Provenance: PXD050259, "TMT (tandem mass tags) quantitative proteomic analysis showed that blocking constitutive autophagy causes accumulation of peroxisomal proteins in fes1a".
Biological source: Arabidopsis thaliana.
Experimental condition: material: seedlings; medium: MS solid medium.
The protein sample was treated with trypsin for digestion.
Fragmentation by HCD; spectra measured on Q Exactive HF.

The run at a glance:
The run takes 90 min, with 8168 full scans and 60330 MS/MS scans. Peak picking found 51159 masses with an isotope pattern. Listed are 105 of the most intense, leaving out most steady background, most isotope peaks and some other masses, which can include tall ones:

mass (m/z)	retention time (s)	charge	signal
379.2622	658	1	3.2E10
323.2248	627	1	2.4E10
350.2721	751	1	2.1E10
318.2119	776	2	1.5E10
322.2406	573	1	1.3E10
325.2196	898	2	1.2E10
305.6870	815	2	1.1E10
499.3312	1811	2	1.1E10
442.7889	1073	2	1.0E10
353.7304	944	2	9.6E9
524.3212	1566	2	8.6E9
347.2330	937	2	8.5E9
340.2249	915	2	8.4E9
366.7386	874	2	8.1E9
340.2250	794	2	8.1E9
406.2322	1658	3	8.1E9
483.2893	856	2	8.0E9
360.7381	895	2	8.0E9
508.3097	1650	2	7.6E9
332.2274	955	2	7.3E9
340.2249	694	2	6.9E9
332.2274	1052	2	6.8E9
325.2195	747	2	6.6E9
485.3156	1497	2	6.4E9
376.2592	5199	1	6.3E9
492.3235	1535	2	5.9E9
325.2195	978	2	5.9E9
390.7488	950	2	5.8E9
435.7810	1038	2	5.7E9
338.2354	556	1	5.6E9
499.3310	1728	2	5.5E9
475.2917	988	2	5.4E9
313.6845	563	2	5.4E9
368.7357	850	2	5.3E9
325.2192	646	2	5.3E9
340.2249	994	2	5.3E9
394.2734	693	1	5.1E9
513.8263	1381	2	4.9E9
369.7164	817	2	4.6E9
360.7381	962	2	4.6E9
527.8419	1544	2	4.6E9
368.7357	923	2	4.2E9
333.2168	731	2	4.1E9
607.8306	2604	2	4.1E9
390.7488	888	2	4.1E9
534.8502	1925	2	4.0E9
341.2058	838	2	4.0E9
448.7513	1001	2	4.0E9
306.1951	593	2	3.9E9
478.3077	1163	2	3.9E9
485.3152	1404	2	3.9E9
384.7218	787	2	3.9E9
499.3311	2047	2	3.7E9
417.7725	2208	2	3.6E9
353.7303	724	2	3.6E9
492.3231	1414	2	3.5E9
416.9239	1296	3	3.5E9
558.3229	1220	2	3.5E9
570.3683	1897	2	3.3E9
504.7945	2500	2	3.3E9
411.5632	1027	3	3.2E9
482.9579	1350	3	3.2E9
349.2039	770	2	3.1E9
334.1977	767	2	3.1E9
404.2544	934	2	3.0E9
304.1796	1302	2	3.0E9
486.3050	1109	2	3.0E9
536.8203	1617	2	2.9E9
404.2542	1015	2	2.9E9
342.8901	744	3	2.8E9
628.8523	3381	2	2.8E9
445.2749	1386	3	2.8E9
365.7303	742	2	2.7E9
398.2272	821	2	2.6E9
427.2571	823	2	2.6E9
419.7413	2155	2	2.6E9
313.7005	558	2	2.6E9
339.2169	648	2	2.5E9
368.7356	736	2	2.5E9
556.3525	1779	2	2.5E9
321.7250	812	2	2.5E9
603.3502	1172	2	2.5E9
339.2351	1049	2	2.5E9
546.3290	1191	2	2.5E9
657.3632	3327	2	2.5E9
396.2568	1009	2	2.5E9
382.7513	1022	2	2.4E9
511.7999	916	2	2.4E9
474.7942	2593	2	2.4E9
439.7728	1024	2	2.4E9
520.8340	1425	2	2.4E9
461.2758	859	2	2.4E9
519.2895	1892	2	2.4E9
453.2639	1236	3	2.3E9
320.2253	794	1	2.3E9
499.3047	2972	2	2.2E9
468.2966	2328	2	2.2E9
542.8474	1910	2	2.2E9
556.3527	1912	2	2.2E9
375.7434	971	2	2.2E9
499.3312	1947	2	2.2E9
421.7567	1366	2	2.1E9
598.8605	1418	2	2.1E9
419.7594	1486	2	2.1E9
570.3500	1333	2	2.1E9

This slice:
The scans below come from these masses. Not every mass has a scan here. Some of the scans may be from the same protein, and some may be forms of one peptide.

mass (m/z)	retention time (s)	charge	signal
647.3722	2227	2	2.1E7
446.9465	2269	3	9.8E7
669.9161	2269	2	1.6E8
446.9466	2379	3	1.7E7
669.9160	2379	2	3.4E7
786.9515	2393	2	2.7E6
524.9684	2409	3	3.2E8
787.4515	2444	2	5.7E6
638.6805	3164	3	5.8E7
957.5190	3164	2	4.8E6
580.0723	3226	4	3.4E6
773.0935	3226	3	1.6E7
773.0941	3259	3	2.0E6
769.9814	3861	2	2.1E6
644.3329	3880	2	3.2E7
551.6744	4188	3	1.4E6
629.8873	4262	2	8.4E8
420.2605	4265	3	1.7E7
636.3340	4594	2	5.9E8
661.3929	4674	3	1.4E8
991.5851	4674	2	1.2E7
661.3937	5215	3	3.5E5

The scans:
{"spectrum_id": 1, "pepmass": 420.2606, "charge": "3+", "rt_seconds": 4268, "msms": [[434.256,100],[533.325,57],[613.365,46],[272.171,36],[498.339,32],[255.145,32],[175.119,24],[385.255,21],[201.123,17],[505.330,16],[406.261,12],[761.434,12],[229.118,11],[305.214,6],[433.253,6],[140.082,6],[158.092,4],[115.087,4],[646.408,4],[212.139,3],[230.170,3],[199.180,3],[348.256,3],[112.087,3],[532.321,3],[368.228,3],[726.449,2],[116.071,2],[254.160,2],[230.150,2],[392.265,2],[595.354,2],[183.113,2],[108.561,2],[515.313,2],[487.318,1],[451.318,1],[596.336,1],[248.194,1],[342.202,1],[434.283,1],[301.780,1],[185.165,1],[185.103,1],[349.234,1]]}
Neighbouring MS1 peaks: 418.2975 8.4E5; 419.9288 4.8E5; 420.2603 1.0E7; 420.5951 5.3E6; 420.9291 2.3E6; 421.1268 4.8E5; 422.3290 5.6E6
Interpretation: [TMTpro]-EVIDIIPR 99%
Source protein: Cytochrome f (petA, P56771)
Fragment assignments: 434.256 [b1], 533.325 [b2], 613.365 [y5], 272.171 [y2], 498.339 [y4], 255.145 [y2-NH3], 175.119 [y1], 385.255 [y3], 201.123 [internal ID-CO], 505.330 [a2], 406.261 [a1], 761.434 [b4], 229.118 [internal ID], 305.214 [tag ion], 158.092 [y1-NH3], 646.408 [b3], 112.087 [imm(R-NH3)], 368.228 [y3-NH3], 726.449 [y6], 254.160 [y2-H2O], 595.354 [y5-H2O], 515.313 [b2-H2O], 596.336 [y5-NH3], 342.202 [internal IDI]

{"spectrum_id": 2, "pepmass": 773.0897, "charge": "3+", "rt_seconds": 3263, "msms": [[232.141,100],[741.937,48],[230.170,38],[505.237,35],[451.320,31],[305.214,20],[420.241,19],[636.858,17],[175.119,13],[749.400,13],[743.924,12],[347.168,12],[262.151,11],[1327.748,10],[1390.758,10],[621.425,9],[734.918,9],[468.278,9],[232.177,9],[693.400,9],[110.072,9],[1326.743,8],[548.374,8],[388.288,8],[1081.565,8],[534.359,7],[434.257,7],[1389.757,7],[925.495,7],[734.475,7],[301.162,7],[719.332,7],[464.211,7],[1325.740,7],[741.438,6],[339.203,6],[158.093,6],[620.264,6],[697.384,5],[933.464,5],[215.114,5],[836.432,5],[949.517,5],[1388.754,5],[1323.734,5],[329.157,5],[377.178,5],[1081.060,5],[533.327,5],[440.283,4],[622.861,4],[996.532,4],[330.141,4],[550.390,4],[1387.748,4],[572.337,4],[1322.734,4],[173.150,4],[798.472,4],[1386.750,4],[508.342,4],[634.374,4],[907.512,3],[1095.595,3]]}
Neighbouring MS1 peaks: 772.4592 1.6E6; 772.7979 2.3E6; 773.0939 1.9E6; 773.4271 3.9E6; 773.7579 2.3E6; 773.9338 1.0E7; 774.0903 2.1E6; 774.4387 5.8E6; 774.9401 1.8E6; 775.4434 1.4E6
Interpretation: [TMTpro]-EK[TMTpro]GGYEITIVDASNGR 99%
Source protein: Cytochrome f (petA, P56771)
Fragment assignments: 232.141 [y2], 305.214 [tag ion], 636.858 [b6++], 175.119 [y1], 743.924 [b8++], 734.918 [b8-H2O++], 693.400 [b7++], 434.257 [b1], 158.093 [y1-NH3], 215.114 [y2-NH3], 329.157 [y3-NH3], 330.141 [internal ASNG], 572.337 [b5++], 907.512 [b11++]
Looks chimeric with: [TMTpro]-DLTDSLM[Oxidation]K[TMTpro]/2 at m/z 773.94, with 451.320 [y1], 533.327 [b2], 634.374 [b3], 749.400 [b4], 798.472 [y4], 836.432 [b5], 949.517 [b6]

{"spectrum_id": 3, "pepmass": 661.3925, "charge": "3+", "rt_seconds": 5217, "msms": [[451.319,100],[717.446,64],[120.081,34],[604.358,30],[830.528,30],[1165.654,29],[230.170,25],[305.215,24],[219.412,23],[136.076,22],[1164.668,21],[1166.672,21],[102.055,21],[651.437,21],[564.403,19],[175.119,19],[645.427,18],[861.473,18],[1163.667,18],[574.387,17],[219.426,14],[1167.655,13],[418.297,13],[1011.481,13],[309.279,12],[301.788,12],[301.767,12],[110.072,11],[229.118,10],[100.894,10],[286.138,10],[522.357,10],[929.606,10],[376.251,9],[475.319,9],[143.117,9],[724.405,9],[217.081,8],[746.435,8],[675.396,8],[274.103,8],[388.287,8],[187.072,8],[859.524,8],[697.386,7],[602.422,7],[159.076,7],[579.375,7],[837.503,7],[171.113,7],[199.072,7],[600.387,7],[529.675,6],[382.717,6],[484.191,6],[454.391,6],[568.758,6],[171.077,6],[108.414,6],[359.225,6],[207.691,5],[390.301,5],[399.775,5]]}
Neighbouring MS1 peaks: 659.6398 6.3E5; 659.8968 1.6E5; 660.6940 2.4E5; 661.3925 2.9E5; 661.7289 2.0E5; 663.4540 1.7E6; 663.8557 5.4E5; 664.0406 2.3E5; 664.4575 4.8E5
Interpretation: [TMTpro]-GLELLVSEGESIK[TMTpro] 98%
Source protein: Cytochrome f (petA, P56771)
Fragment assignments: 451.319 [y1], 717.446 [b4], 604.358 [b3], 830.528 [b5], 305.215 [tag ion], 102.055 [imm(E)], 651.437 [y3], 564.403 [y2], 929.606 [b6], 475.319 [b2], 274.103 [internal SEG], 837.503 [y5]

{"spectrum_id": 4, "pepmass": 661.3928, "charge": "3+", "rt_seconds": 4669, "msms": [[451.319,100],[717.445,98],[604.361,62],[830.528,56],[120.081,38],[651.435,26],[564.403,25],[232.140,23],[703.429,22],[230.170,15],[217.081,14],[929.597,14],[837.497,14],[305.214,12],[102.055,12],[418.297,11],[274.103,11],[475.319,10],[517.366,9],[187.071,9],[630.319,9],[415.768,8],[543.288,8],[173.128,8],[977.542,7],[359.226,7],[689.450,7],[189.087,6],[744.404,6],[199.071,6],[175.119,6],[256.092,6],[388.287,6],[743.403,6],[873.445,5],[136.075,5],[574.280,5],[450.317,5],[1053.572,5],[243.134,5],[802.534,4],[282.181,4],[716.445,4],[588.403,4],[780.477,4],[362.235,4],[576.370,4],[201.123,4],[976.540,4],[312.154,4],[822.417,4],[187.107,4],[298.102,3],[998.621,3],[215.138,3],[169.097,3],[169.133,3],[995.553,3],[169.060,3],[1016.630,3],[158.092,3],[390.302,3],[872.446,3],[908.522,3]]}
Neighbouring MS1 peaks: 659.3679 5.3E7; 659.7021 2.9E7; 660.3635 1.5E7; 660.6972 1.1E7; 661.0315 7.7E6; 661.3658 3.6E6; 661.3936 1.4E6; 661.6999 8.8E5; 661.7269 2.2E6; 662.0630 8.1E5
Same precursor as scan 3, but 9 min earlier. The peaks in common include scan 3's b3, b4, b5, b6, y1, y2, y3 and y5.
Interpretation: [TMTpro]-GLELLVSEGESIK[TMTpro] 99%
Source protein: Cytochrome f (petA, P56771)
Fragment assignments: 451.319 [y1], 717.445 [b4], 604.361 [b3], 830.528 [b5], 651.435 [y3], 564.403 [y2], 217.081 [internal SE], 929.597 [b6], 837.497 [y5], 305.214 [tag ion], 102.055 [imm(E)], 274.103 [internal SEG], 475.319 [b2], 187.071 [internal EG], 173.128 [internal SI-CO], 689.450 [a4], 189.087 [internal SE-CO], 199.071 [internal SE-H2O], 256.092 [internal SEG-H2O], 1053.572 [y7], 243.134 [internal LE], 802.534 [a5], 780.477 [y4], 362.235 [b1], 576.370 [a3], 201.123 [internal SI], 187.107 [internal VS], 998.621 [b7-H2O], 215.138 [internal LE-CO], 169.097 [internal VS-H2O], 169.060 [internal EG-H2O], 1016.630 [b7]

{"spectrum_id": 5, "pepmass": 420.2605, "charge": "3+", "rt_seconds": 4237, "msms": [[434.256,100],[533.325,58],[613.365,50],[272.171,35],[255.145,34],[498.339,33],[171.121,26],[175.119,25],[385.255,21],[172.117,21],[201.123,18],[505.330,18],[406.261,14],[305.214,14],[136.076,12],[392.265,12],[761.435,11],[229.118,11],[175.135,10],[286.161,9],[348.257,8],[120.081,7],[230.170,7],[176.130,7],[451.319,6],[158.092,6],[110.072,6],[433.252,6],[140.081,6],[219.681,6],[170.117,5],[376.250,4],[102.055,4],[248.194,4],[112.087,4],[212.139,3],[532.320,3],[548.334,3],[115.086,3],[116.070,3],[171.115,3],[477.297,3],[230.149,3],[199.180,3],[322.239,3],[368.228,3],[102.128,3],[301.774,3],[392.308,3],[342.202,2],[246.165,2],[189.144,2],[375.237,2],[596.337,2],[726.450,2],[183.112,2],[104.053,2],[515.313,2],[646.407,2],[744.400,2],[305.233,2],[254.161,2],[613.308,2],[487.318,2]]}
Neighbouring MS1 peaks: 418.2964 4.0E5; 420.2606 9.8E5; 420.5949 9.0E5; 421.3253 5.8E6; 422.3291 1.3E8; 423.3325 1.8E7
The same precursor as scan 1. Shared peaks include scan 1's b3, b4, y1, y2, y3, y4, y5 and y6.
Interpretation: [TMTpro]-EVIDIIPR 99%
Source protein: Cytochrome f (petA, P56771)
Fragment assignments: 434.256 [b1], 533.325 [b2], 613.365 [y5], 272.171 [y2], 255.145 [y2-NH3], 498.339 [y4], 175.119 [y1], 385.255 [y3], 201.123 [internal ID-CO], 505.330 [a2], 406.261 [a1], 305.214 [tag ion], 761.435 [b4], 229.118 [internal ID], 158.092 [y1-NH3], 102.055 [imm(E)], 112.087 [imm(R-NH3)], 368.228 [y3-NH3], 342.202 [internal IDI], 596.337 [y5-NH3], 726.450 [y6], 515.313 [b2-H2O], 646.407 [b3], 254.161 [y2-H2O]

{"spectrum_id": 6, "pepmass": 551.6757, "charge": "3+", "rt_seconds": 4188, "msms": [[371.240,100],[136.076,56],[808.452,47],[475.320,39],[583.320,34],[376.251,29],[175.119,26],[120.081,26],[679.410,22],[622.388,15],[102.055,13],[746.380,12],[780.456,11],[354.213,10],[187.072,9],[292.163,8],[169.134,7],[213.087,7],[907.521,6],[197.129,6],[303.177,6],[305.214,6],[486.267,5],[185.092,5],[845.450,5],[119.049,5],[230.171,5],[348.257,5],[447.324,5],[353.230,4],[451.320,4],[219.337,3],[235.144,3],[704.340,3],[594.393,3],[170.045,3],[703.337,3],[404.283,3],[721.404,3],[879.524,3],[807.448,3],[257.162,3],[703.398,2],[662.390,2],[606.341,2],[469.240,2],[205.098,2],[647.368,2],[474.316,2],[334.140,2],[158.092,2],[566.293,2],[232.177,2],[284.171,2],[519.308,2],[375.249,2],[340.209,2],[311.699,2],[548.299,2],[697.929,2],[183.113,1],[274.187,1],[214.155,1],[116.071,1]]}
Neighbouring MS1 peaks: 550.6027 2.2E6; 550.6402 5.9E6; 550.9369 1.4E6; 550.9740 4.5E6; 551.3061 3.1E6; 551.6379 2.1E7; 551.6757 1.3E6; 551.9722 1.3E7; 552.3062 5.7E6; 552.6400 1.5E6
Interpretation: [TMTpro]-IFGGGNK[TMTpro]PVR 80%
Source protein: Probable pectinesterase/pectinesterase inhibitor 47 (PME47, Q9FF77), if the peptide is right
Fragment assignments: 371.240 [y3], 175.119 [y1], 120.081 [imm(F)], 679.410 [b4], 622.388 [b3], 354.213 [y3-NH3], 305.214 [tag ion], 353.230 [y3-H2O], 594.393 [a3], 257.162 [y2-NH3], 158.092 [y1-NH3], 274.187 [y2]

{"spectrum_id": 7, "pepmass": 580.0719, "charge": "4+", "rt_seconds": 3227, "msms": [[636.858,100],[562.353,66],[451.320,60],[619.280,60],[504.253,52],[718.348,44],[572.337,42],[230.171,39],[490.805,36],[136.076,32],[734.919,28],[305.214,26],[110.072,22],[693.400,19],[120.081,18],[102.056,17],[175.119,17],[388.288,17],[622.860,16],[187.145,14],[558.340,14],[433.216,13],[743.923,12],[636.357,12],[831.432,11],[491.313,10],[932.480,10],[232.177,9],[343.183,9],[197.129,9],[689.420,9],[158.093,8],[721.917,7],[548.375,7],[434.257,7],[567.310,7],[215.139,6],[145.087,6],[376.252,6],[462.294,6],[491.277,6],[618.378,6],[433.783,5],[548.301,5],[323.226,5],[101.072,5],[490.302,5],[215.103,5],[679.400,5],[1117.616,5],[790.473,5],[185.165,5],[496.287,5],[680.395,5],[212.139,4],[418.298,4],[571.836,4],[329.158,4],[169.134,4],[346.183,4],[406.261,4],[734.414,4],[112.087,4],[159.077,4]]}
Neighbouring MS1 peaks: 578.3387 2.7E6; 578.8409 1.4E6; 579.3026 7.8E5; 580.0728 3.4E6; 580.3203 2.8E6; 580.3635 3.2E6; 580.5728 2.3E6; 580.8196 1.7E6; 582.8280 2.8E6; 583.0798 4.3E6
Same neutral mass as scan 2, in a different charge state. The peaks in common include that scan's b1, b5++, b6++, b7++, b8++ and y1.
Interpretation: [TMTpro]-EK[TMTpro]GGYEITIVDASNGR 99%
Source protein: Cytochrome f (petA, P56771)
Fragment assignments: 636.858 [b6++], 619.280 [y6], 504.253 [y5], 718.348 [y7], 572.337 [b5++], 490.805 [b4++], 136.076 [imm(Y)], 734.919 [b8-H2O++], 305.214 [tag ion], 693.400 [b7++], 102.056 [imm(E)], 175.119 [y1], 187.145 [internal IT-CO], 433.216 [y4], 743.923 [b8++], 831.432 [y8], 932.480 [y9], 197.129 [internal IT-H2O], 158.093 [y1-NH3], 434.257 [b1], 215.139 [internal IT], 462.294 [b3++], 433.783 [b2++], 215.103 [internal VD], 329.158 [y3-NH3], 346.183 [y3], 406.261 [a1], 112.087 [imm(R-NH3)], 159.077 [internal AS]

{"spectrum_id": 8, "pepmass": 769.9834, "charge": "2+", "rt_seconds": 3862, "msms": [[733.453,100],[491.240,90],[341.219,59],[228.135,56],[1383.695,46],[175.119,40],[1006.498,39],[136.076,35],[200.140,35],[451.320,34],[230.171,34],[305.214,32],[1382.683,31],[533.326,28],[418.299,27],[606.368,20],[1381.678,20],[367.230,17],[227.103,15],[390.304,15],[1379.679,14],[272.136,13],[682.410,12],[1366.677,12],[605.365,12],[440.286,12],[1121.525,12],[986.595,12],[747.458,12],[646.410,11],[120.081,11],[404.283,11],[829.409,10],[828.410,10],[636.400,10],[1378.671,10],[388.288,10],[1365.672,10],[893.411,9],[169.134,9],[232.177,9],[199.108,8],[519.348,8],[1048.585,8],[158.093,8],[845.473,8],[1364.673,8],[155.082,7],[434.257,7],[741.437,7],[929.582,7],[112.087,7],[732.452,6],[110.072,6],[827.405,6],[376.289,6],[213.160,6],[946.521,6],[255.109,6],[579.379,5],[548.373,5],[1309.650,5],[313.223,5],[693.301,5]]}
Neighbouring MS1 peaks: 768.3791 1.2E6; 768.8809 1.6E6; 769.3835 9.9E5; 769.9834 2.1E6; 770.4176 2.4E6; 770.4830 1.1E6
Interpretation: NILVIGPVPGQK[TMTpro] 99%
Source protein: Cytochrome f (petA, P56771)
Fragment assignments: 733.453 [y4], 341.219 [b3], 228.135 [b2], 200.140 [a2], 451.320 [y1], 305.214 [tag ion], 440.286 [b4], 986.595 [y7], 636.400 [y3], 929.582 [y6], 579.379 [y2], 313.223 [a3]

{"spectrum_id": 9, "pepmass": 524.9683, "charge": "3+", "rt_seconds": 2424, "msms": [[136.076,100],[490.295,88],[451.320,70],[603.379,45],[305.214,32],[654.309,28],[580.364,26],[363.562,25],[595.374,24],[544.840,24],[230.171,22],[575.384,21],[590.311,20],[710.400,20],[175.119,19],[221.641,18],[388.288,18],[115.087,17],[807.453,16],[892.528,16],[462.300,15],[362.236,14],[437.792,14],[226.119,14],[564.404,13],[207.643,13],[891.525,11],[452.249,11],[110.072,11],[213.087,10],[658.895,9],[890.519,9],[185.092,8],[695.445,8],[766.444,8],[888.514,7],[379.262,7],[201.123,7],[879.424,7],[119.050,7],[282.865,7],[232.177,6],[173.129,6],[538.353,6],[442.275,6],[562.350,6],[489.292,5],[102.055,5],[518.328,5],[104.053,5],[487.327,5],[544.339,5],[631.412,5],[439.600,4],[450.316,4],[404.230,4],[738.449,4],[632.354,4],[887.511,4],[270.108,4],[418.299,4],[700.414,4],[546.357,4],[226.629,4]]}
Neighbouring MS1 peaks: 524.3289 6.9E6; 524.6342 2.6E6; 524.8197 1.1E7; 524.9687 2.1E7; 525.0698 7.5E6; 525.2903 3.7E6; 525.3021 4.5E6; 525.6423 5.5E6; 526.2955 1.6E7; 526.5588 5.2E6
Interpretation: [TMTpro]-GQIYPDGSK[TMTpro] 99%
Source protein: Cytochrome f (petA, P56771)
Fragment assignments: 136.076 [imm(Y)], 490.295 [b2], 451.320 [y1], 603.379 [b3], 305.214 [tag ion], 595.374 [y3], 575.384 [a3], 710.400 [y4], 807.453 [y5], 462.300 [a2], 362.236 [b1], 213.087 [internal PD], 185.092 [internal PD-CO], 766.444 [b4], 538.353 [y2], 404.230 [y5++], 738.449 [a4], 270.108 [internal PDG]

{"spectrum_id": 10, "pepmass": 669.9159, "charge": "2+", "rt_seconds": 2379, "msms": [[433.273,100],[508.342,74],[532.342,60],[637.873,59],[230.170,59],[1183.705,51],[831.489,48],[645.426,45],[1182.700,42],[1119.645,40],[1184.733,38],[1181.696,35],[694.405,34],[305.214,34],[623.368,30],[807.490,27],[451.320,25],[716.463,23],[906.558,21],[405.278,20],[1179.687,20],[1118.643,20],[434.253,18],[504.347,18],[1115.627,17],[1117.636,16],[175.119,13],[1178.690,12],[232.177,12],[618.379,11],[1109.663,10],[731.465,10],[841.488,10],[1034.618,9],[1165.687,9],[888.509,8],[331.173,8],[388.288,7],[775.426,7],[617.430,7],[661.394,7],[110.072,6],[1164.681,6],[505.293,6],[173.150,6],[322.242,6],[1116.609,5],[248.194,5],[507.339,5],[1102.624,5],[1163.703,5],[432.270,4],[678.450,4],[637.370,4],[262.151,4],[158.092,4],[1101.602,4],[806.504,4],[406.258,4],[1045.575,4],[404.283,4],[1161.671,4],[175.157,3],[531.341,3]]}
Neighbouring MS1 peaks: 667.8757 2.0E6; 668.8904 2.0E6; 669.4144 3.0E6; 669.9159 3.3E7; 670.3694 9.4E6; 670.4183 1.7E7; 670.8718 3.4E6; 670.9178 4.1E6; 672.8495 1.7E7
Interpretation: [TMTpro]-QVLAN[Deamidated]GK[TMTpro] 99%
Source protein: Cytochrome f (petA, P56771)
Fragment assignments: 433.273 [b1], 508.342 [y2], 532.342 [b2], 831.489 [b5], 645.426 [b3], 694.405 [y4], 305.214 [tag ion], 623.368 [y3], 807.490 [y5], 451.320 [y1], 716.463 [b4], 906.558 [y6], 405.278 [a1], 504.347 [a2], 888.509 [b6], 617.430 [a3]

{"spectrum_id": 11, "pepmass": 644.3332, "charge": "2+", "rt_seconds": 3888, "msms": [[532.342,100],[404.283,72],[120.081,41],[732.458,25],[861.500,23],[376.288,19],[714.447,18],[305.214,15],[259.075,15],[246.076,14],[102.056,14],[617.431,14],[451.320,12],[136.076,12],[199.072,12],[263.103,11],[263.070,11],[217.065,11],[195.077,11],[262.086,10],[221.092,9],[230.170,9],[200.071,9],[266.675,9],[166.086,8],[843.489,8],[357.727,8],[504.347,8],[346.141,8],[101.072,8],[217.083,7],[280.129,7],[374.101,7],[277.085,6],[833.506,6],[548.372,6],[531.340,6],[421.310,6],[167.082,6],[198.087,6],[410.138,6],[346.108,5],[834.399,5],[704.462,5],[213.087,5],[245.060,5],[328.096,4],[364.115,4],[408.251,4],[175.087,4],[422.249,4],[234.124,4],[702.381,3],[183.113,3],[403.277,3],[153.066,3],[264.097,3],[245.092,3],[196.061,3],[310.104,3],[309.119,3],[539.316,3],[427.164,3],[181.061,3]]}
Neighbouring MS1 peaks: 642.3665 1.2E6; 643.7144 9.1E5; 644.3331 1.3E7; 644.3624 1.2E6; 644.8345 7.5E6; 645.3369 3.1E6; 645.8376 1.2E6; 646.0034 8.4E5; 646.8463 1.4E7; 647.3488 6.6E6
Interpretation: [TMTpro]-VQLSEM[Oxidation]NF 99%
Source protein: Cytochrome f (petA, P56771)
Fragment assignments: 532.342 [b2], 404.283 [b1], 120.081 [imm(F)], 732.458 [b4], 861.500 [b5], 376.288 [a1], 714.447 [b4-H2O], 305.214 [tag ion], 259.075 [internal EM[Oxidation]-H2O], 102.056 [imm(E)], 617.431 [a3], 199.072 [internal SE-H2O], 263.103 [y2-NH3], 262.086 [internal M[Oxidation]N], 166.086 [y1], 843.489 [b5-H2O], 504.347 [a2], 101.072 [imm(Q)], 217.083 [internal SE], 280.129 [y2], 277.085 [internal EM[Oxidation]], 833.506 [a5], 410.138 [y3-NH3], 346.108 [internal SEM[Oxidation]-H2O], 704.462 [a4], 364.115 [internal SEM[Oxidation]], 427.164 [y3]

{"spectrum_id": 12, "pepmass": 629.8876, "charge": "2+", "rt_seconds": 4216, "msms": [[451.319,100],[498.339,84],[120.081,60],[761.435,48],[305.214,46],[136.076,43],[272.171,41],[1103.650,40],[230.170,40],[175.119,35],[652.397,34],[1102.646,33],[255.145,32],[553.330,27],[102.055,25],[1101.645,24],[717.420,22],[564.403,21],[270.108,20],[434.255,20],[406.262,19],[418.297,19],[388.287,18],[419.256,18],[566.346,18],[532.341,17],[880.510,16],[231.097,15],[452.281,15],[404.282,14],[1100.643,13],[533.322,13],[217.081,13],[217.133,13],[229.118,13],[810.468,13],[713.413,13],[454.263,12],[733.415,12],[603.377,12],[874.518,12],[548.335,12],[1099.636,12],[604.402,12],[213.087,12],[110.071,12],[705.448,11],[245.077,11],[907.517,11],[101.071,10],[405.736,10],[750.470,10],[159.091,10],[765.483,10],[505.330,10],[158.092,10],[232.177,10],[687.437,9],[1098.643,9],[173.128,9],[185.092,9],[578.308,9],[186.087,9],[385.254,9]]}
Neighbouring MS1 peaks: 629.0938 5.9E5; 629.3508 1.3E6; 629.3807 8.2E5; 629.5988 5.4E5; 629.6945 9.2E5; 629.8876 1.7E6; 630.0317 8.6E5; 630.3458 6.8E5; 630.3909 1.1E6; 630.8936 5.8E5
The same neutral mass as scan 1, in a different charge state. The peaks in common include that scan's b1, b2, b4, y1, y2, y3 and y4.
Interpretation: [TMTpro]-EVIDIIPR 99%
Source protein: Cytochrome f (petA, P56771)
Fragment assignments: 498.339 [y4], 761.435 [b4], 305.214 [tag ion], 272.171 [y2], 175.119 [y1], 255.145 [y2-NH3], 102.055 [imm(E)], 434.255 [b1], 406.262 [a1], 533.322 [b2], 874.518 [b5], 505.330 [a2], 158.092 [y1-NH3], 385.254 [y3]

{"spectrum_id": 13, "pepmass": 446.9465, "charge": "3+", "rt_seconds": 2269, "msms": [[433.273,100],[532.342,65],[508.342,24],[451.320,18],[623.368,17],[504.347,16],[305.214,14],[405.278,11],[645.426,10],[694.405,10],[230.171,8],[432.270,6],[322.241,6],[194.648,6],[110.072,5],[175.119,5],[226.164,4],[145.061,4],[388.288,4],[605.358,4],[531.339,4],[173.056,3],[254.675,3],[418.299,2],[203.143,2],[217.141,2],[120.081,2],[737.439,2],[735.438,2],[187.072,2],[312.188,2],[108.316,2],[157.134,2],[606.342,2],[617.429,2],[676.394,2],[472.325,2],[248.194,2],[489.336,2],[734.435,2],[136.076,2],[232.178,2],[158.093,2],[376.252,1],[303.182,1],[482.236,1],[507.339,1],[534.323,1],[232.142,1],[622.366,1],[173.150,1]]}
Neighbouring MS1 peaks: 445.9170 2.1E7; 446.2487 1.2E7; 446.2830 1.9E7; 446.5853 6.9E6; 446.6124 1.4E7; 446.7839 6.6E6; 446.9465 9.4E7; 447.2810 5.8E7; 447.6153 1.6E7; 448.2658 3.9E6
The same neutral mass as scan 10, at another charge, but 2 min earlier. Recurring here: that scan's b1, b2, b3, y1, y2, y3 and y4.
Interpretation: [TMTpro]-QVLAN[Deamidated]GK[TMTpro] 99%
Source protein: Cytochrome f (petA, P56771)
Fragment assignments: 433.273 [b1], 532.342 [b2], 508.342 [y2], 451.320 [y1], 623.368 [y3], 504.347 [a2], 305.214 [tag ion], 405.278 [a1], 645.426 [b3], 694.405 [y4], 226.164 [y1++], 145.061 [internal N[Deamidated]G-CO], 605.358 [y3-H2O], 173.056 [internal N[Deamidated]G], 254.675 [y2++], 187.072 [internal AN[Deamidated]], 312.188 [y3++], 606.342 [y3-NH3], 617.429 [a3], 676.394 [y4-H2O], 232.142 [y4+++]

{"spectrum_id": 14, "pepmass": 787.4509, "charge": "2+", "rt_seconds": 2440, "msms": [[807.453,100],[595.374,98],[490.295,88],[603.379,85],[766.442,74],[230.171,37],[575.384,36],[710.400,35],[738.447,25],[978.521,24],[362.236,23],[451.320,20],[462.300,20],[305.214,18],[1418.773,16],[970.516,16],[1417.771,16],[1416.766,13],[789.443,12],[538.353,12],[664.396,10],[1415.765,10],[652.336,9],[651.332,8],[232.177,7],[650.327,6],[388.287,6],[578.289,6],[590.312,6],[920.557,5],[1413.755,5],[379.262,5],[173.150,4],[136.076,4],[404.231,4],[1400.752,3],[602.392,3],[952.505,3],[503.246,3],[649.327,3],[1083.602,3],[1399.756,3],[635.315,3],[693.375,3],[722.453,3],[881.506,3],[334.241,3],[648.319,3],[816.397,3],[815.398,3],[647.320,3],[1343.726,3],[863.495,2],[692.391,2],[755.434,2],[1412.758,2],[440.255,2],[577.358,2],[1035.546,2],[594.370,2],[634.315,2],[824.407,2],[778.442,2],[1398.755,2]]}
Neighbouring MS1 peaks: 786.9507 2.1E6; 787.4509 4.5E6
Interpretation: [TMTpro]-GQIYPDGSK[TMTpro] isolated at M+1 99%
Source protein: Cytochrome f (petA, P56771)
Fragment assignments: 807.453 [y5], 595.374 [y3], 490.295 [b2], 603.379 [b3], 766.442 [b4], 575.384 [a3], 710.400 [y4], 738.447 [a4], 978.521 [b6], 362.236 [b1], 451.320 [y1], 462.300 [a2], 305.214 [tag ion], 970.516 [y6], 789.443 [y5-H2O], 538.353 [y2], 136.076 [imm(Y)], 404.231 [y5++], 952.505 [y6-H2O], 1083.602 [y7], 693.375 [y4-NH3], 334.241 [a1], 863.495 [b5], 692.391 [y4-H2O], 577.358 [y3-H2O], 1035.546 [b7], 778.442 [precursor-NH3++]

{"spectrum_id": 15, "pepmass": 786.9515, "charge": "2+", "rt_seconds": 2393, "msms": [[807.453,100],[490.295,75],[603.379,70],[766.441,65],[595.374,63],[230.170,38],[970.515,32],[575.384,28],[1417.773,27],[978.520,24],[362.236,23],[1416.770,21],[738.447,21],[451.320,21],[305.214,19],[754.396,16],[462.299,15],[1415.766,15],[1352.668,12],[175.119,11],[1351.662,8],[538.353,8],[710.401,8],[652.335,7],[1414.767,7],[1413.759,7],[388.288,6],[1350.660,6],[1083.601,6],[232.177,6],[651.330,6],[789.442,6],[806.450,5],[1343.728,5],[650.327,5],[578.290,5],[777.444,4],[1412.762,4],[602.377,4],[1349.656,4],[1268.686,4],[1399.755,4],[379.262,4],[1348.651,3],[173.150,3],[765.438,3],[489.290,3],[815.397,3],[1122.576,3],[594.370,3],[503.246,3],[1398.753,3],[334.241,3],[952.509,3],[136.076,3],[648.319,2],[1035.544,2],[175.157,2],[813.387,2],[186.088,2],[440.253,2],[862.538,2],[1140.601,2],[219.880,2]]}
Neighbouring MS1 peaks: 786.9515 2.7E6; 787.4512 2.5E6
The same neutral mass as scan 9, at another charge. Recurring here: scan 9's b2, b3, b4, y1, y2, y3, y4 and y5.
Interpretation: [TMTpro]-GQIYPDGSK[TMTpro] 99%
Source protein: Cytochrome f (petA, P56771)
Fragment assignments: 807.453 [y5], 490.295 [b2], 603.379 [b3], 766.441 [b4], 595.374 [y3], 970.515 [y6], 575.384 [a3], 978.520 [b6], 362.236 [b1], 738.447 [a4], 451.320 [y1], 305.214 [tag ion], 462.299 [a2], 538.353 [y2], 710.401 [y4], 1083.601 [y7], 789.442 [y5-H2O], 1122.576 [b8], 334.241 [a1], 952.509 [y6-H2O], 136.076 [imm(Y)], 1035.544 [b7]

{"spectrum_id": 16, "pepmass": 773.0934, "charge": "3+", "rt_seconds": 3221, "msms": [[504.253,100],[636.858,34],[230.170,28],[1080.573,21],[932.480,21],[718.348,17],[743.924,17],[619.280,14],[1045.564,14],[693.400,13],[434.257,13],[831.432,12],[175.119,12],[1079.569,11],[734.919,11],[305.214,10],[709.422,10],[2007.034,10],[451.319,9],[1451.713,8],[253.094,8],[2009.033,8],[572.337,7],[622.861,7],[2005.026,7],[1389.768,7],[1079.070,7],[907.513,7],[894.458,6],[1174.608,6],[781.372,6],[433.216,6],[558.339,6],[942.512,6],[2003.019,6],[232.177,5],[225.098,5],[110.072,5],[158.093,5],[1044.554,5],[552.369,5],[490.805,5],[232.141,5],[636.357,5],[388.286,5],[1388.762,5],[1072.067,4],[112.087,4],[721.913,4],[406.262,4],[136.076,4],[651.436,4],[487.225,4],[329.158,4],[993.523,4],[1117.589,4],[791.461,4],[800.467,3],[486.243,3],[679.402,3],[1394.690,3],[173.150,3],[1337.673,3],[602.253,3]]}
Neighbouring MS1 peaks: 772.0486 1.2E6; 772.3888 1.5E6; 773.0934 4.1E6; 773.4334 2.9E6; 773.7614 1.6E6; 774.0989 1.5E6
Same neutral mass as scan 7, in a different charge state and at about the same time. Shared peaks include scan 7's b8++, y1, y4, y5, y6, y7, y8 and y9.
Interpretation: [TMTpro]-EK[TMTpro]GGYEITIVDASNGR 99%
Source protein: Cytochrome f (petA, P56771)
Fragment assignments: 504.253 [y5], 636.858 [b6++], 932.480 [y9], 718.348 [y7], 743.924 [b8++], 619.280 [y6], 1045.564 [y10], 693.400 [b7++], 434.257 [b1], 831.432 [y8], 175.119 [y1], 734.919 [b8-H2O++], 305.214 [tag ion], 1451.713 [y14], 572.337 [b5++], 907.513 [b11++], 1174.608 [y11], 433.216 [y4], 942.512 [y15++], 158.093 [y1-NH3], 490.805 [b4++], 232.141 [y2], 112.087 [imm(R-NH3)], 406.262 [a1], 136.076 [imm(Y)], 487.225 [y5-NH3], 329.158 [y3-NH3], 791.461 [b9-H2O++], 800.467 [b9++], 486.243 [y5-H2O], 1394.690 [y13], 1337.673 [y12], 602.253 [y6-NH3]

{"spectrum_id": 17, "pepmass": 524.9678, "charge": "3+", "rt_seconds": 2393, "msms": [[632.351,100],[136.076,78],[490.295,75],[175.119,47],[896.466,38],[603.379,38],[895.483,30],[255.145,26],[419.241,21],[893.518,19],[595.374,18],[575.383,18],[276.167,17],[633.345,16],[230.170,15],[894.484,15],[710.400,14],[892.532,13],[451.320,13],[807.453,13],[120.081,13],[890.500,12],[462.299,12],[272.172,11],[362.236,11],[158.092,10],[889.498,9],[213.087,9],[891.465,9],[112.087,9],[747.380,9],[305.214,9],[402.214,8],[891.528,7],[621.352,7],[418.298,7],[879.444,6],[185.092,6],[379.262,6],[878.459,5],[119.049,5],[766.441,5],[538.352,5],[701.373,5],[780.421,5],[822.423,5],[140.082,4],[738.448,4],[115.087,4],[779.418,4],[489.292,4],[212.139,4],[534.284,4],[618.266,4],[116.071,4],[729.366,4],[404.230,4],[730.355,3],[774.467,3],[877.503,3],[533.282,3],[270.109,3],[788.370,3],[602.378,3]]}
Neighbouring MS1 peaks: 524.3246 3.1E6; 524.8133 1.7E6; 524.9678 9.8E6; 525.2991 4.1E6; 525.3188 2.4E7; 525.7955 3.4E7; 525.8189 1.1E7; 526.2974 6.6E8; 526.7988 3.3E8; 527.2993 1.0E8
The same precursor as scan 9. The peaks in common include that scan's b3, b4, y1, y2, y3, y4, y5 and y5++.
Interpretation: [TMTpro]-GQIYPDGSK[TMTpro] 99%
Source protein: Cytochrome f (petA, P56771)
Fragment assignments: 136.076 [imm(Y)], 490.295 [b2], 603.379 [b3], 595.374 [y3], 575.383 [a3], 710.400 [y4], 451.320 [y1], 807.453 [y5], 462.299 [a2], 362.236 [b1], 305.214 [tag ion], 766.441 [b4], 538.352 [y2], 738.448 [a4], 404.230 [y5++], 270.109 [internal PDG]

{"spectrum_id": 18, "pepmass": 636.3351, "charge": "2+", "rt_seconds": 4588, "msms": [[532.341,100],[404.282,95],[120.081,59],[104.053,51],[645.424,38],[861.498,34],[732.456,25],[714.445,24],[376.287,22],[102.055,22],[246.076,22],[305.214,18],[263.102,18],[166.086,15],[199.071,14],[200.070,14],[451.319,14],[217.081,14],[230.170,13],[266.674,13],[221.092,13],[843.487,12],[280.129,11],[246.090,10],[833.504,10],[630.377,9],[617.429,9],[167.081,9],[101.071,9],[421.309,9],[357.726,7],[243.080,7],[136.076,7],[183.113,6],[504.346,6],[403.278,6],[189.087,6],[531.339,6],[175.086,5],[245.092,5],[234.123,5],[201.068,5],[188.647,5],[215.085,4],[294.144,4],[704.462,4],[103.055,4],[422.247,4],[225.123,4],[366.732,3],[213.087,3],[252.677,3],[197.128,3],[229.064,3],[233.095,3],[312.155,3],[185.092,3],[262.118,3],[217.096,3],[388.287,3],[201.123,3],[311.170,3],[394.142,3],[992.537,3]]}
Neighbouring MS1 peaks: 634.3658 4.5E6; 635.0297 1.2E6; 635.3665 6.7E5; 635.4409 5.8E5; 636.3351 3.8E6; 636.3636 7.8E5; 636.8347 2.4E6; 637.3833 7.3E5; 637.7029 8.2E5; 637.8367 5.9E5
Against scan 11, this peptide measures about 16.00 Da lighter. Shared peaks include that scan's b1, b2, b4, b5, y1 and y2.
Interpretation: [TMTpro]-VQLSEMNF 99%
Source protein: Cytochrome f (petA, P56771)
Fragment assignments: 532.341 [b2], 404.282 [b1], 120.081 [imm(F)], 104.053 [imm(M)], 645.424 [b3], 861.498 [b5], 732.456 [b4], 714.445 [b4-H2O], 376.287 [a1], 102.055 [imm(E)], 305.214 [tag ion], 263.102 [y2-NH3], 166.086 [y1], 199.071 [internal SE-H2O], 217.081 [internal SE], 843.487 [b5-H2O], 280.129 [y2], 246.090 [internal MN], 833.504 [a5], 617.429 [a3], 101.071 [imm(Q)], 183.113 [internal LS-H2O], 504.346 [a2], 189.087 [internal SE-CO], 704.462 [a4], 262.118 [y2-H2O], 201.123 [internal LS], 394.142 [y3-NH3], 992.537 [b6]

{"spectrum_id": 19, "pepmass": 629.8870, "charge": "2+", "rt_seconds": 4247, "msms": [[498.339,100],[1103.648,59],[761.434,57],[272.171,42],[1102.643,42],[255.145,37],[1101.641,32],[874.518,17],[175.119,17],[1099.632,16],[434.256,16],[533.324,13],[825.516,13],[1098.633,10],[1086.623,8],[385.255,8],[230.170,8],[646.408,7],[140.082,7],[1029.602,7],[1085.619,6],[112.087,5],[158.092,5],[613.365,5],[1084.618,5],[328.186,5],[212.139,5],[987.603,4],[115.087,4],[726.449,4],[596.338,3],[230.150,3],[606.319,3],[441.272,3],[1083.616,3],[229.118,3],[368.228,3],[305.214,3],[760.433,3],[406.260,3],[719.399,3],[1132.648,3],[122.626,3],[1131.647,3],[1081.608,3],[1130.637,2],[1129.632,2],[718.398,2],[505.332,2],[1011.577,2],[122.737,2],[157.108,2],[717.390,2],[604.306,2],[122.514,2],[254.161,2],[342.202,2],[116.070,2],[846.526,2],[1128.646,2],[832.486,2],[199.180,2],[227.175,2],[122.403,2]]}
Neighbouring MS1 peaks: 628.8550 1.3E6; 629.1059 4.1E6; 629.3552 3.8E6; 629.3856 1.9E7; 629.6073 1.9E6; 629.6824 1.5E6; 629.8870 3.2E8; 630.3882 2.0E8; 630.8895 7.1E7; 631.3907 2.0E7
The same neutral mass as scan 5, in a different charge state and at about the same time. Recurring here: scan 5's b3, b4, y1, y2, y3, y4, y5 and y6.
Interpretation: [TMTpro]-EVIDIIPR 99%
Source protein: Cytochrome f (petA, P56771)
Fragment assignments: 498.339 [y4], 761.434 [b4], 272.171 [y2], 255.145 [y2-NH3], 874.518 [b5], 175.119 [y1], 434.256 [b1], 533.324 [b2], 825.516 [y7], 385.255 [y3], 646.408 [b3], 112.087 [imm(R-NH3)], 158.092 [y1-NH3], 613.365 [y5], 328.186 [internal VID], 987.603 [b6], 726.449 [y6], 596.338 [y5-NH3], 441.272 [internal VIDI], 229.118 [internal ID], 368.228 [y3-NH3], 305.214 [tag ion], 406.260 [a1], 505.332 [a2], 157.108 [y1-H2O], 254.161 [y2-H2O], 342.202 [internal IDI], 846.526 [a5], 199.180 [internal II-CO], 227.175 [internal II]

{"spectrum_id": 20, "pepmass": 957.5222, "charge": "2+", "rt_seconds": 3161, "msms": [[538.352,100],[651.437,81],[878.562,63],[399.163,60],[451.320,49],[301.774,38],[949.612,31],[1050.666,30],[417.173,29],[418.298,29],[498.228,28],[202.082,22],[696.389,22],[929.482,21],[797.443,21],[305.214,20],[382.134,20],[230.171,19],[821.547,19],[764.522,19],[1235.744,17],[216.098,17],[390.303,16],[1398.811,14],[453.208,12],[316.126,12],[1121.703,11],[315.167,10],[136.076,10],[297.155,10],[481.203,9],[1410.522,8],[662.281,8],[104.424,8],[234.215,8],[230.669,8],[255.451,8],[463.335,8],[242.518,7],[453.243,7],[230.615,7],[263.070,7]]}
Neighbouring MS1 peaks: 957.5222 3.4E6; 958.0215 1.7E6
Interpretation: SNNTVYNATAGGIISK[TMTpro] 99%
Source protein: Cytochrome f (petA, P56771)
Fragment assignments: 538.352 [y2], 651.437 [y3], 878.562 [y6], 399.163 [b4-H2O], 451.320 [y1], 949.612 [y7], 1050.666 [y8], 417.173 [b4], 498.228 [b5-H2O], 202.082 [b2], 305.214 [tag ion], 821.547 [y5], 764.522 [y4], 1235.744 [y10], 216.098 [internal NT], 1398.811 [y11], 316.126 [b3], 1121.703 [y9], 315.167 [internal NTV], 136.076 [imm(Y)], 297.155 [internal NTV-H2O], 662.281 [b6-NH3]

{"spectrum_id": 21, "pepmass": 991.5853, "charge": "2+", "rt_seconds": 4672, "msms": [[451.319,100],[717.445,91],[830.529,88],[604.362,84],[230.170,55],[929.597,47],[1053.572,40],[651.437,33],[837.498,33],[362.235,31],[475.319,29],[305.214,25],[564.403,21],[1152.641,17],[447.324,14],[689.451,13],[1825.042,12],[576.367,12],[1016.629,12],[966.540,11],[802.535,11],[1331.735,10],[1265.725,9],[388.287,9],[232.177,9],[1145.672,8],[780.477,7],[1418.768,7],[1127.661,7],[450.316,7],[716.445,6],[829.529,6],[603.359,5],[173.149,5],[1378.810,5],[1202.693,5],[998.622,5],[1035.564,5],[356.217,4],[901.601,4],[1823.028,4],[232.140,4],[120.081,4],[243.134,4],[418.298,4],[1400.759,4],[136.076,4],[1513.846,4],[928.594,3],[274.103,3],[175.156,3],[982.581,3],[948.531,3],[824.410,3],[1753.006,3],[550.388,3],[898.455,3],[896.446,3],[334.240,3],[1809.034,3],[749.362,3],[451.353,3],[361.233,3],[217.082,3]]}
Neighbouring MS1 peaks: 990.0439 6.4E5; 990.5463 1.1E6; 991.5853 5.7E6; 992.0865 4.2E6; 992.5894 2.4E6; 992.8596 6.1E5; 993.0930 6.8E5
Same neutral mass as scan 3, at another charge, but 9 min earlier. Recurring here: scan 3's b3, b4, b5, b6, y1, y2, y3 and y5.
Interpretation: [TMTpro]-GLELLVSEGESIK[TMTpro] 99%
Source protein: Cytochrome f (petA, P56771)
Fragment assignments: 451.319 [y1], 717.445 [b4], 830.529 [b5], 604.362 [b3], 929.597 [b6], 1053.572 [y7], 651.437 [y3], 837.498 [y5], 362.235 [b1], 475.319 [b2], 305.214 [tag ion], 564.403 [y2], 1152.641 [y8], 447.324 [a2], 689.451 [a4], 576.367 [a3], 1016.629 [b7], 966.540 [y6], 802.535 [a5], 1331.735 [b10], 1265.725 [y9], 1145.672 [b8], 780.477 [y4], 1418.768 [b11], 1127.661 [b8-H2O], 1378.810 [y10], 1202.693 [b9], 998.622 [b7-H2O], 1035.564 [y7-H2O], 356.217 [internal LEL], 901.601 [a6], 243.134 [internal LE], 1400.759 [b11-H2O], 1513.846 [b12-H2O], 274.103 [internal SEG], 982.581 [precursor-H2O++], 948.531 [y6-H2O], 334.240 [a1], 217.082 [internal SE]

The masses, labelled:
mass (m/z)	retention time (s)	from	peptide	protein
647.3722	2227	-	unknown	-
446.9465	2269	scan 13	[TMTpro]-QVLAN[Deamidated]GK[TMTpro]	petA
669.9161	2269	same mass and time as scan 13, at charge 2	[TMTpro]-QVLAN[Deamidated]GK[TMTpro]	petA
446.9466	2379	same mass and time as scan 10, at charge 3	[TMTpro]-QVLAN[Deamidated]GK[TMTpro]	petA
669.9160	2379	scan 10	[TMTpro]-QVLAN[Deamidated]GK[TMTpro]	petA
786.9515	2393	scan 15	[TMTpro]-GQIYPDGSK[TMTpro]	petA
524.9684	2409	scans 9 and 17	[TMTpro]-GQIYPDGSK[TMTpro]	petA
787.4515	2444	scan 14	[TMTpro]-GQIYPDGSK[TMTpro] isolated at M+1	petA
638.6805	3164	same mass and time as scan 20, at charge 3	SNNTVYNATAGGIISK[TMTpro]	petA
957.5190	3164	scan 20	SNNTVYNATAGGIISK[TMTpro]	petA
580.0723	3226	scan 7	[TMTpro]-EK[TMTpro]GGYEITIVDASNGR	petA
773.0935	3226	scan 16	[TMTpro]-EK[TMTpro]GGYEITIVDASNGR	petA
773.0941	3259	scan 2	[TMTpro]-EK[TMTpro]GGYEITIVDASNGR	petA
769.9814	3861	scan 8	NILVIGPVPGQK[TMTpro]	petA
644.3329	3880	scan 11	[TMTpro]-VQLSEM[Oxidation]NF	petA
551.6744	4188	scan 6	[TMTpro]-IFGGGNK[TMTpro]PVR (uncertain)	PME47, if the peptide is right
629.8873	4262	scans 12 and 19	[TMTpro]-EVIDIIPR	petA
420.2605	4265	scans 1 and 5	[TMTpro]-EVIDIIPR	petA
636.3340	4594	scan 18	[TMTpro]-VQLSEMNF	petA
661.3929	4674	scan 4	[TMTpro]-GLELLVSEGESIK[TMTpro]	petA
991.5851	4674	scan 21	[TMTpro]-GLELLVSEGESIK[TMTpro]	petA
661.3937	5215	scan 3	[TMTpro]-GLELLVSEGESIK[TMTpro]	petA

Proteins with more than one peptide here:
- Scans 1, 2, 3, 4, 5, 7, 8, 9, 10, 11, 12, 13, 14, 15, 16, 17, 18, 19, 20 and 21: 8 peptides of Cytochrome f (petA, P56771). These scans cover residues 94-100, 146-157, 192-216, 221-257 and 313-320 of its 320 residues.